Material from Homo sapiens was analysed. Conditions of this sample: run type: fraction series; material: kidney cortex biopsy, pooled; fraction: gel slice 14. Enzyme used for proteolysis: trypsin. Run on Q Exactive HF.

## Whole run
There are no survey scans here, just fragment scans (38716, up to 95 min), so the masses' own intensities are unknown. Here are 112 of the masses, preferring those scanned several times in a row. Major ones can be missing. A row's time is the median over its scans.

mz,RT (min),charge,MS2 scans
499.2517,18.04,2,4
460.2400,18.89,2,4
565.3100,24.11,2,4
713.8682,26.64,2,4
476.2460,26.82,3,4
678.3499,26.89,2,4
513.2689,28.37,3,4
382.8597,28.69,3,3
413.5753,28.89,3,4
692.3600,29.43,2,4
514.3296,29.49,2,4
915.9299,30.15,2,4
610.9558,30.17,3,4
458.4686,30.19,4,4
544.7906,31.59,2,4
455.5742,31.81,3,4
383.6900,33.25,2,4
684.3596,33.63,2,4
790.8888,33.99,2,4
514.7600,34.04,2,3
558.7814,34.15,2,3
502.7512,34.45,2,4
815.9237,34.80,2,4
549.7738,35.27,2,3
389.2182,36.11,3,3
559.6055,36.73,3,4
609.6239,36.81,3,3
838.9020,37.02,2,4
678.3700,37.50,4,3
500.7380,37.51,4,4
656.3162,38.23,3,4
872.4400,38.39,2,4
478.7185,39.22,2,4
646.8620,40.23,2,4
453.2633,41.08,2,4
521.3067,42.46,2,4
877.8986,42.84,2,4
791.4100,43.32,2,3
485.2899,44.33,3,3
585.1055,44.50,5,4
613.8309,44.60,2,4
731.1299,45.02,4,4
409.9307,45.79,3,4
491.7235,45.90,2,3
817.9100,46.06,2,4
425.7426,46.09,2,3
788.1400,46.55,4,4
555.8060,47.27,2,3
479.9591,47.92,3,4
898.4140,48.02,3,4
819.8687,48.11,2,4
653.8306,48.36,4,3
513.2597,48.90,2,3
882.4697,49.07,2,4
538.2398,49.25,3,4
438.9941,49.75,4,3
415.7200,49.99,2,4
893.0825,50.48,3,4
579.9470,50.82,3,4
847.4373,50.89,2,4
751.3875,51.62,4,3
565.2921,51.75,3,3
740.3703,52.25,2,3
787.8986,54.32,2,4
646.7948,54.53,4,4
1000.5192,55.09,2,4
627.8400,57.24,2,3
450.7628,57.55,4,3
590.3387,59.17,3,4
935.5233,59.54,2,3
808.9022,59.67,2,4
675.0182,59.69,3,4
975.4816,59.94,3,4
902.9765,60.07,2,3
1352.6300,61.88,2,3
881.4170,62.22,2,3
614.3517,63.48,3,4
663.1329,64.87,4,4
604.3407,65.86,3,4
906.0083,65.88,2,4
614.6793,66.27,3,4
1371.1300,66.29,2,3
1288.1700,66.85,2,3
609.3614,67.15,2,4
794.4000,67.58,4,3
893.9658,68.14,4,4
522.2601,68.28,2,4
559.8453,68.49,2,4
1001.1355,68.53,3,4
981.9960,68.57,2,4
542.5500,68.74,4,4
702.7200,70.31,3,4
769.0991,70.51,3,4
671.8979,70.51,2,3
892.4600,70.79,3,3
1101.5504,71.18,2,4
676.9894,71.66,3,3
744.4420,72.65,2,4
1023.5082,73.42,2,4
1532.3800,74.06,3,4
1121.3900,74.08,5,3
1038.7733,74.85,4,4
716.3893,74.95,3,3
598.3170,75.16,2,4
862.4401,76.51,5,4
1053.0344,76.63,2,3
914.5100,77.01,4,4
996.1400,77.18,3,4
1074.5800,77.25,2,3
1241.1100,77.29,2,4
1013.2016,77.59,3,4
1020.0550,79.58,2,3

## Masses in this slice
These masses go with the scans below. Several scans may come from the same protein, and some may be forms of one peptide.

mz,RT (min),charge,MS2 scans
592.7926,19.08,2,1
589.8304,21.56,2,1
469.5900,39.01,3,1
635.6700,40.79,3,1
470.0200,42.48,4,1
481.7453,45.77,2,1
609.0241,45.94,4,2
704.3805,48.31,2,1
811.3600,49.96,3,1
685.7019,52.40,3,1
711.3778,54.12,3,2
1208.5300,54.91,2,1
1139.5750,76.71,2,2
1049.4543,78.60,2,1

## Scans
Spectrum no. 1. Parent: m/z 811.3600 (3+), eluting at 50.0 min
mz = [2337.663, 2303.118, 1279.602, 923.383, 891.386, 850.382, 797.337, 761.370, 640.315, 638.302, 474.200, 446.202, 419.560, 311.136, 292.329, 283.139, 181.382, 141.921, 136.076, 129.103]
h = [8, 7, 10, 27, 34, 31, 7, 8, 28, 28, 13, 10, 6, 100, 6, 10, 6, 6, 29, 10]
Top hit: [Gln->pyro-Glu]-QAQYLGM[Oxidation]SC[Carbamidomethyl]DGPFKPDHYRY
Posterior probability: 90%
Alternatives: none found
Peak annotations: 136.076 is immonium Y, 283.139 is a3, 311.136 is b3, 446.202 is a4, 474.200 is b4, 638.302 is y4, 640.315 is y10²⁺, 850.382 is y6, 891.386 is y15-CH4SO²⁺, 923.383 is y15²⁺, 1279.602 is y10

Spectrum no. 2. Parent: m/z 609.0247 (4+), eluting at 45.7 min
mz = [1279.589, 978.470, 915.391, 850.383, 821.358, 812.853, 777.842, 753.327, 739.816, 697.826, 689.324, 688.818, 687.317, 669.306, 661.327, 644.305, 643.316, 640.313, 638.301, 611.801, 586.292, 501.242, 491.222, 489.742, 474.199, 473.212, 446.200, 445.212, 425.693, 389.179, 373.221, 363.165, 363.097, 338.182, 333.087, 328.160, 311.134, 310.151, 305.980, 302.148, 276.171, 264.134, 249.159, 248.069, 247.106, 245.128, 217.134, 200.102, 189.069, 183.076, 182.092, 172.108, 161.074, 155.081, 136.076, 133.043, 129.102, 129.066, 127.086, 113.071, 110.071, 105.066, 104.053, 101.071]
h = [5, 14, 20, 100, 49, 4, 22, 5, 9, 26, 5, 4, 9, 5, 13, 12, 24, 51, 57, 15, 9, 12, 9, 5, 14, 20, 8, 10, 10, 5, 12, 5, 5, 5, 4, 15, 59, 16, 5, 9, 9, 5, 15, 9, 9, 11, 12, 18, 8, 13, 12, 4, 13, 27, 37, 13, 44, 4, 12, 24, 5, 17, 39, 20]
Relative to scan 1, this peptide measures about 1.01 Da heavier. Recurring here: that scan's y4, y6 and y10²⁺.
Top hit: QAQYLGMSC[Carbamidomethyl]DGPFKPDHYRY
Posterior probability: 99%
Alternatives: none found
Peak annotations: 101.071 is a1, 104.053 is immonium M, 110.071 is immonium H, 127.086 is internal GP-CO, 133.043 is immonium C(cam), 136.076 is immonium Y, 155.081 is internal GP, 161.074 is internal GM-CO, 172.108 is a2, 182.092 is b2-H2O, 183.076 is b2-NH3, 189.069 is internal GM, 200.102 is b2, 217.134 is internal PF-CO, 245.128 is internal PF, 248.069 is internal SC[Carbamidomethyl], 276.171 is internal FK, 302.148 is internal GPF, 310.151 is b3-H2O, 311.134 is b3-NH3, 328.160 is b3, 333.087 is internal C[Carbamidomethyl]DG, 338.182 is y2, 363.097 is internal SC[Carbamidomethyl]D, 363.165 is internal AQY, 373.221 is internal PFK, 425.693 is y6²⁺, 473.212 is b4-H2O, 474.199 is b4-NH3, 489.742 is y7²⁺, 491.222 is b4, 501.242 is y3, 586.292 is b5-H2O, 611.801 is y9²⁺, 638.301 is y4, 640.313 is y10²⁺, 643.316 is b6-H2O, 644.305 is b6-NH3, 661.327 is b6, 669.306 is internal PDHYR, 688.818 is y11-H2O²⁺, 689.324 is y11-H2O²⁺ iso1, 697.826 is y11²⁺, 753.327 is y5, 777.842 is y12²⁺, 812.853 is y13-NH3²⁺, 821.358 is y13²⁺, 850.383 is y6, 915.391 is y15²⁺, 978.470 is y7

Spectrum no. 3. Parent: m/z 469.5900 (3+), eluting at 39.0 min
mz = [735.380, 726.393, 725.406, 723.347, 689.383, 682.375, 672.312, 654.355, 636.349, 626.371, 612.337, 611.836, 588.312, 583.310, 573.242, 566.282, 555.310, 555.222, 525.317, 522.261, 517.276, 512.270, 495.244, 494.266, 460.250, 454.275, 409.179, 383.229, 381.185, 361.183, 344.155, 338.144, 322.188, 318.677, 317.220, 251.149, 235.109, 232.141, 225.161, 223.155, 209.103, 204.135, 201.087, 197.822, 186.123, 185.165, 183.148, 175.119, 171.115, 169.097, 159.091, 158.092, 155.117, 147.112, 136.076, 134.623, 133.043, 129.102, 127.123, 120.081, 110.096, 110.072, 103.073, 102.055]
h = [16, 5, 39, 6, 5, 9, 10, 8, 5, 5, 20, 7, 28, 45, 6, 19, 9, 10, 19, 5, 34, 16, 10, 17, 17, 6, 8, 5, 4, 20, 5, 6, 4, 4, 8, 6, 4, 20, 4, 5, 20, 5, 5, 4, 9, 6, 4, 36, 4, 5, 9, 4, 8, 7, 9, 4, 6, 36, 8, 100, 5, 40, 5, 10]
Top hit: [Delta:H(2)C(2)]-KLDEAVAEAHLGK
Posterior probability: 85%
Alternatives: none found
Peak annotations: 102.055 is immonium E, 110.072 is immonium H, 127.123 is a1, 129.102 is y1-H2O, 147.112 is y1, 155.117 is b1, 186.123 is y2-H2O, 204.135 is y2, 317.220 is y3, 318.677 is y6-H2O²⁺, 322.188 is internal AHL, 338.144 is internal EAH, 383.229 is b3, 454.275 is y4, 494.266 is b4-H2O, 495.244 is b4-NH3, 512.270 is b4, 525.317 is y5, 555.310 is a5, 566.282 is b5-NH3, 583.310 is b5, 636.349 is y6-H2O, 654.355 is y6, 682.375 is b6, 725.406 is y7

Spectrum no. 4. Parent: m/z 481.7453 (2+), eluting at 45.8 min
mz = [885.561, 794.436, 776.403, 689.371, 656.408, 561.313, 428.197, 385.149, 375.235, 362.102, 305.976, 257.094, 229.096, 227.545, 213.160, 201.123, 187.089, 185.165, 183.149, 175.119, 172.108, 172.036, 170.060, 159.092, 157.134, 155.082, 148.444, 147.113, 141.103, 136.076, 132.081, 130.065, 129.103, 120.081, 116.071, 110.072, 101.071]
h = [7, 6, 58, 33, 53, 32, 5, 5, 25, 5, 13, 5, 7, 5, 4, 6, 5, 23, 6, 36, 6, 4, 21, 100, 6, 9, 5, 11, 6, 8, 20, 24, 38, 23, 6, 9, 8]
Top hit: WSQWSLR
Posterior probability: 99%
Alternatives: none found
Peak annotations: 101.071 is immonium Q, 159.092 is immonium W, 175.119 is y1, 201.123 is internal SL, 375.235 is y3, 385.149 is b3-NH3, 561.313 is y4, 689.371 is y5, 776.403 is y6

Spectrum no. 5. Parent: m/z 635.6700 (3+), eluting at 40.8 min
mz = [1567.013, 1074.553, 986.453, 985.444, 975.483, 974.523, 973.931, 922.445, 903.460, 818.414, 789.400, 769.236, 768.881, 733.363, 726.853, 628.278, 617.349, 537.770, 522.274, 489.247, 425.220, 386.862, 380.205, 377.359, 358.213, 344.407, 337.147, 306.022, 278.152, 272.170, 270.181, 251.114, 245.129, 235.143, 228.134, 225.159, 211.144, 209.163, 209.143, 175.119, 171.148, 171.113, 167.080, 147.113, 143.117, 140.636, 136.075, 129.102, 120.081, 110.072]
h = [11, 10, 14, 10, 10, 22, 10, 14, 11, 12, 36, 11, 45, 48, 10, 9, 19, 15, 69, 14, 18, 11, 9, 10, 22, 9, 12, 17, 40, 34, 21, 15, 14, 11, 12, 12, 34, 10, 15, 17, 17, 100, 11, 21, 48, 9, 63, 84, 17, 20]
Top hit: VAVVAGYGDVGKGC[Propionamide]AQALR
Posterior probability: 35%
Alternatives: none found
Peak annotations: 136.075 is immonium Y, 143.117 is a2, 171.113 is b2, 175.119 is y1, 228.134 is internal VAG, 270.181 is b3, 733.363 is y14²⁺, 768.881 is y15²⁺, 789.400 is y7, 818.414 is y16²⁺, 903.460 is y18²⁺, 974.523 is y9

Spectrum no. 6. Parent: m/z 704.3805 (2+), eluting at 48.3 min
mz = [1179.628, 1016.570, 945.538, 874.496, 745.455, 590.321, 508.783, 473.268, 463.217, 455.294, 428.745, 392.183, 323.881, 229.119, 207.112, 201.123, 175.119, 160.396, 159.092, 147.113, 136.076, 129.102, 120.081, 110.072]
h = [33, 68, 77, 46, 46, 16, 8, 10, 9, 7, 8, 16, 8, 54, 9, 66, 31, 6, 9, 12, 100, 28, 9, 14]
Top hit: DLYAAESIIKER
Posterior probability: 99%
Alternatives: none found
Peak annotations: 136.076 is immonium Y, 175.119 is y1, 201.123 is a2, 229.119 is b2, 392.183 is b3, 428.745 is y7-H2O²⁺, 463.217 is b4, 473.268 is y8²⁺, 508.783 is y9²⁺, 590.321 is y10²⁺, 745.455 is y6, 874.496 is y7, 945.538 is y8, 1016.570 is y9, 1179.628 is y10

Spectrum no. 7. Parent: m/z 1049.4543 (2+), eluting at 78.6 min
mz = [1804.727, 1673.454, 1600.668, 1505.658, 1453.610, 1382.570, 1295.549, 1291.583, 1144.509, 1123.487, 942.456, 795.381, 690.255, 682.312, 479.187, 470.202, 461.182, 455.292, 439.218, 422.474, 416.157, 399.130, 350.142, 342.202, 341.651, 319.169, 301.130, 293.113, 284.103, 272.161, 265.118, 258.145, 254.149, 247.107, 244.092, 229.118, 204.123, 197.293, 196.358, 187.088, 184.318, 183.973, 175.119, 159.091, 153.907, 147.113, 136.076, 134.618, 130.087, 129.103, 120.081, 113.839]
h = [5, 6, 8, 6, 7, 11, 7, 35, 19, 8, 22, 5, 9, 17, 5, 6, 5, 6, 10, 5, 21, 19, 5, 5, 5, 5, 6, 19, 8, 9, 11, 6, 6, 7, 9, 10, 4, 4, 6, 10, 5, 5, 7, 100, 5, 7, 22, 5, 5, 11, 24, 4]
Top hit: EYWNDVFSDFLNEYEK
Posterior probability: 99%
Alternatives: none found
Peak annotations: 120.081 is immonium F, 129.103 is y1-H2O, 130.087 is y1-NH3, 136.076 is immonium Y, 147.113 is y1, 159.091 is immonium W, 244.092 is internal NE, 258.145 is y2-H2O, 265.118 is a2, 293.113 is b2, 301.130 is internal WN, 416.157 is internal WND, 439.218 is y3, 461.182 is b3-H2O, 479.187 is b3, 682.312 is y5, 690.255 is b5-H2O, 795.381 is y6, 942.456 is y7, 1144.509 is y9, 1291.583 is y10, 1505.658 is y12, 1804.727 is b14-H2O

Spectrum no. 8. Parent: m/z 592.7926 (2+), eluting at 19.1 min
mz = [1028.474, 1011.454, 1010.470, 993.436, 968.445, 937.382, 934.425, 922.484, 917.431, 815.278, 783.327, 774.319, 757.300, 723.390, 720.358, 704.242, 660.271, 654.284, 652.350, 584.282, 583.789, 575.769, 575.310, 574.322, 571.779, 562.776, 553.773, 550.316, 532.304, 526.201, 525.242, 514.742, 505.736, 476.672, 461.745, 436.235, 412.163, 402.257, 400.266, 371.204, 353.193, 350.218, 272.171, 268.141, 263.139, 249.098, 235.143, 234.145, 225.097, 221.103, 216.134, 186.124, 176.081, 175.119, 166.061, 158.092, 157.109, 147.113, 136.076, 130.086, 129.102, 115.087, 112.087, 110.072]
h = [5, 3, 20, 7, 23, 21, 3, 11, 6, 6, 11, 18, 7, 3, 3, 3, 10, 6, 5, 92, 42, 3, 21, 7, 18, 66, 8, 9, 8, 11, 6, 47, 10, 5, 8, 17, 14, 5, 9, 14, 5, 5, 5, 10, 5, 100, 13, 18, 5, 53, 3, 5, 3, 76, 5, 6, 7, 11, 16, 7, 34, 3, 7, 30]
Top hit: [Gln->pyro-Glu]-QRQEEEARR
Posterior probability: 99%
Alternatives: none found
Peak annotations: 112.087 is immonium R-NH3, 157.109 is y1-H2O, 158.092 is y1-NH3, 175.119 is y1, 268.141 is b2, 402.257 is y3, 505.736 is b8²⁺, 525.242 is b4, 583.789 is prec-H2O²⁺, 584.282 is prec-NH3²⁺, 654.284 is b5, 783.327 is b6, 993.436 is b8-NH3, 1010.470 is b8

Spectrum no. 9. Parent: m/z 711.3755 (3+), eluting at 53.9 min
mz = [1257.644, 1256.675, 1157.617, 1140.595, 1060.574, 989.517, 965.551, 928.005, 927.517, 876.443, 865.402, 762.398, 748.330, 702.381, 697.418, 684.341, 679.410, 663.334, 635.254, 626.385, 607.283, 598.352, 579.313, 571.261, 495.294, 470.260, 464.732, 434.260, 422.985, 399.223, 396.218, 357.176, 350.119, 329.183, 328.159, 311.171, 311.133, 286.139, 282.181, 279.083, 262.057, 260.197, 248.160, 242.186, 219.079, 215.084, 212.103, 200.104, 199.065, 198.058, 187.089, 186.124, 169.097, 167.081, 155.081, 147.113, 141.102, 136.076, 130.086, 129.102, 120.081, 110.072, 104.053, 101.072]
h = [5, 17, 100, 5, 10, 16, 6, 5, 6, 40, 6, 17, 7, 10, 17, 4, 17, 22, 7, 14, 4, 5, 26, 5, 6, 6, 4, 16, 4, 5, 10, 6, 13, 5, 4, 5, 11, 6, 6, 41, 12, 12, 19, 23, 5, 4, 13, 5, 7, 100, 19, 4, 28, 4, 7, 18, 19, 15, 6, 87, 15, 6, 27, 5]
Top hit: MM[Oxidation]AN[Deamidated]GILKVPAINVNDSVTK
Posterior probability: 85%
Alternatives: M[Oxidation]MAN[Deamidated]GILKVPAINVNDSVTK (confidence 15%)
Positional isomers that this scan does not fully resolve.
Peak annotations under the best match: 104.053 is immonium M, 129.102 is y1-H2O, 130.086 is y1-NH3, 141.102 is internal PA-CO, 147.113 is y1, 169.097 is internal PA, 215.084 is b2-CH4SO, 219.079 is internal M[Oxidation]A, 242.186 is internal LK, 248.160 is y2, 279.083 is b2, 282.181 is internal PAI, 286.139 is internal N[Deamidated]GI, 328.159 is internal NVN, 350.119 is b3, 357.176 is internal AN[Deamidated]GI, 399.223 is internal N[Deamidated]GIL, 434.260 is y4, 495.294 is internal PAINV, 579.313 is y11²⁺, 635.254 is b6, 663.334 is y6, 684.341 is b7-CH4SO, 748.330 is b7, 762.398 is y7, 876.443 is b8, 927.517 is y18²⁺, 989.517 is y9, 1060.574 is y10, 1140.595 is y11-NH3, 1157.617 is y11, 1256.675 is b12

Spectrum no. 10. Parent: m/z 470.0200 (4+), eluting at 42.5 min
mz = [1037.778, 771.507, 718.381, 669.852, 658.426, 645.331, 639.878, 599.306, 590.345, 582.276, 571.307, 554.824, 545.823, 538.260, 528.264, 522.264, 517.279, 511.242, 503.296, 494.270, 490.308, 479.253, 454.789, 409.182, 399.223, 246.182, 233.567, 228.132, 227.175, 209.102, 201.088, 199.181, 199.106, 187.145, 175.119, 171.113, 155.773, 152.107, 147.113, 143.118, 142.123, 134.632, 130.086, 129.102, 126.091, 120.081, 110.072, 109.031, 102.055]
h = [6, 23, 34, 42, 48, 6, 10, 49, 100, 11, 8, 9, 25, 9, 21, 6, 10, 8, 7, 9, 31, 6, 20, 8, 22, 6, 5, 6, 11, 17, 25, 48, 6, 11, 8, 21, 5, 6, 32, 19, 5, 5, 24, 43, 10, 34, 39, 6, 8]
Top hit: [Acetyl]-KLDEAVAEAHLGKLNVK
Posterior probability: 90%
Alternatives: none found
Peak annotations: 102.055 is immonium E, 110.072 is immonium H, 129.102 is y1-H2O, 130.086 is y1-NH3, 143.118 is a1, 147.113 is y1, 171.113 is b1, 201.088 is internal EA, 209.102 is internal AH, 246.182 is y2, 399.223 is b3, 409.182 is internal AEAH, 454.789 is y8²⁺, 490.308 is y9²⁺, 511.242 is b4-NH3, 528.264 is b4, 545.823 is y10-H2O²⁺, 554.824 is y10²⁺, 571.307 is a5, 582.276 is b5-NH3, 590.345 is y11²⁺, 599.306 is b5, 639.878 is y12²⁺, 658.426 is y6, 771.507 is y7

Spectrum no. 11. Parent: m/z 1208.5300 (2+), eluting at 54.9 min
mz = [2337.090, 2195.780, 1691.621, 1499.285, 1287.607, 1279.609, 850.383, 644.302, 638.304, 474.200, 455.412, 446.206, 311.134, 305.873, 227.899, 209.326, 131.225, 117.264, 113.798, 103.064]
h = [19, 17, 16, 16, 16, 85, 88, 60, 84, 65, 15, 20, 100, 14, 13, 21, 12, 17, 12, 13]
Compared with scan 1, the neutral mass is about 16.01 Da lighter. The peaks in common include that scan's b3, b4, y4, y6 and y10.
Top hit: [Gln->pyro-Glu]-QAQYLGMSC[Carbamidomethyl]DGPFKPDHYRY
Posterior probability: 90%
Alternatives: none found
Peak annotations: 311.134 is b3, 446.206 is a4, 474.200 is b4, 638.304 is y4, 644.302 is b6, 850.383 is y6, 1279.609 is y10

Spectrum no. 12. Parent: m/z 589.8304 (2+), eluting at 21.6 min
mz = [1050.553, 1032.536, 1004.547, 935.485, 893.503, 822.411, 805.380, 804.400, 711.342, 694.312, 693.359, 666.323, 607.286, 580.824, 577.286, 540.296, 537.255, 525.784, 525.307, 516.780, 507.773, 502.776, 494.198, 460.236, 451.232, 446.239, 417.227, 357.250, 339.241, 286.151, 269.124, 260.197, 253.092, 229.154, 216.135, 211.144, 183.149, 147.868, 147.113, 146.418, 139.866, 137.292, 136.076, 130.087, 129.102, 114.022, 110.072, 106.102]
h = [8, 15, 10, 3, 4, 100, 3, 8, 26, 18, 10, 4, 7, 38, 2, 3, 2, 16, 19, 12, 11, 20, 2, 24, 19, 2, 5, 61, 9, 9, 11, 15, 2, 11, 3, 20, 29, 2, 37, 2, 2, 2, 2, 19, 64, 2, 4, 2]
Top hit: ERYSASKPLK
Posterior probability: 99%
Alternatives: none found
Peak annotations: 129.102 is y1-H2O, 130.087 is y1-NH3, 136.076 is immonium Y, 147.113 is y1, 183.149 is internal PL-CO, 211.144 is internal PL, 216.135 is internal SK, 260.197 is y2, 269.124 is b2-NH3, 286.151 is b2, 339.241 is y3-H2O, 357.250 is y3, 451.232 is b8-H2O²⁺, 460.236 is b8²⁺, 507.773 is b9-H2O²⁺, 516.780 is b9²⁺, 525.307 is y9²⁺, 580.824 is prec-H2O²⁺, 607.286 is b5, 666.323 is a6, 694.312 is b6, 804.400 is b7-H2O, 805.380 is b7-NH3, 822.411 is b7, 893.503 is y8, 1004.547 is a9, 1032.536 is b9

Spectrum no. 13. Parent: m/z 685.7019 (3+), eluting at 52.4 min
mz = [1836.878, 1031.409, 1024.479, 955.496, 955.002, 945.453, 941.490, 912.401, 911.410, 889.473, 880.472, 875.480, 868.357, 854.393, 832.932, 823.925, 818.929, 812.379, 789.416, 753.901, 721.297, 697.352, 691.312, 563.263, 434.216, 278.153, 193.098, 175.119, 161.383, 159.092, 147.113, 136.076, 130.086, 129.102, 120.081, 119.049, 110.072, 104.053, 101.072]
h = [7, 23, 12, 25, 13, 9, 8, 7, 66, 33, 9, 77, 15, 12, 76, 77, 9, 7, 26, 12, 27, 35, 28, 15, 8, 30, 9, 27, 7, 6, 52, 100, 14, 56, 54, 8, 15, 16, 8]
Top hit: RLPELTPAERDDLASIMK
Posterior probability: 90%
Alternatives: none found
Peak annotations: 104.053 is immonium M, 129.102 is y1-H2O, 130.086 is y1-NH3, 147.113 is y1, 175.119 is b3-H2O²⁺, 278.153 is y2, 697.352 is b12²⁺, 753.901 is b13²⁺, 789.416 is b14²⁺, 823.925 is b15-H2O²⁺, 832.932 is b15²⁺, 880.472 is b16-H2O²⁺, 889.473 is b16²⁺, 941.490 is y17-NH3²⁺, 955.002 is b17²⁺, 955.496 is b17²⁺ iso1

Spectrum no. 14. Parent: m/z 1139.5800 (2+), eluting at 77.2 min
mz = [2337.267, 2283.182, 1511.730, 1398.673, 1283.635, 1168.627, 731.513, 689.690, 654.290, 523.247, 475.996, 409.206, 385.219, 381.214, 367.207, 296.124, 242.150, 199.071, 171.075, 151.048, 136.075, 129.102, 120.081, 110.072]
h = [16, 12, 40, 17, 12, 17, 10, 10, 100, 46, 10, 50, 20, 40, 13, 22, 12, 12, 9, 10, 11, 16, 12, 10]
Top hit: [Delta:H(2)C(2)]-DGPLNMILDDGGDLTNLIHTK
Posterior probability: 40%
Alternatives: none found
Peak annotations: 110.072 is immonium H, 129.102 is y1-H2O, 171.075 is a2, 199.071 is b2, 296.124 is b3, 367.207 is y3-H2O, 381.214 is a4, 385.219 is y3, 409.206 is b4, 523.247 is b5, 654.290 is b6, 1168.627 is y11, 1283.635 is y12, 1398.673 is y13

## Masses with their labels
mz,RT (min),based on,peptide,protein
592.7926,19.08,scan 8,[Gln->pyro-Glu]-QRQEEEARR,PSMD4
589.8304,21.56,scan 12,ERYSASKPLK,AHCY
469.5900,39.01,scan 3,[Delta:H(2)C(2)]-KLDEAVAEAHLGK,AHCY
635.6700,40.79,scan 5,VAVVAGYGDVGKGC[Propionamide]AQALR (only a guess),"AHCY, if the peptide is right"
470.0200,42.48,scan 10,[Acetyl]-KLDEAVAEAHLGKLNVK,AHCY
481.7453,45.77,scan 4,WSQWSLR,PPOX
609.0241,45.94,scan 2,QAQYLGMSC[Carbamidomethyl]DGPFKPDHYRY,AHCY
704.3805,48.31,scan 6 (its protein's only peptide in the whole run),DLYAAESIIKER,CRPPA (rests on one peptide)
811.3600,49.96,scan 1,[Gln->pyro-Glu]-QAQYLGM[Oxidation]SC[Carbamidomethyl]DGPFKPDHYRY,AHCY
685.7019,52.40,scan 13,RLPELTPAERDDLASIMK,GALT
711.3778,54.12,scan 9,MM[Oxidation]AN[Deamidated]GILKVPAINVNDSVTK (site uncertain),AHCY
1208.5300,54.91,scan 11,[Gln->pyro-Glu]-QAQYLGMSC[Carbamidomethyl]DGPFKPDHYRY,AHCY
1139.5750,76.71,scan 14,[Delta:H(2)C(2)]-DGPLNMILDDGGDLTNLIHTK (only a guess),"AHCY, if the peptide is right"
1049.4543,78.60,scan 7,EYWNDVFSDFLNEYEK,TRMU

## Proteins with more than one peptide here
- Scans 1, 2, 3, 9, 10, 11 and 12: 5 peptides of Adenosylhomocysteinase (AHCY, P23526). These scans cover residues 37-46, 167-186, 389-405 and 413-432 of its 432 residues. Scans 5 and 14 may belong here too.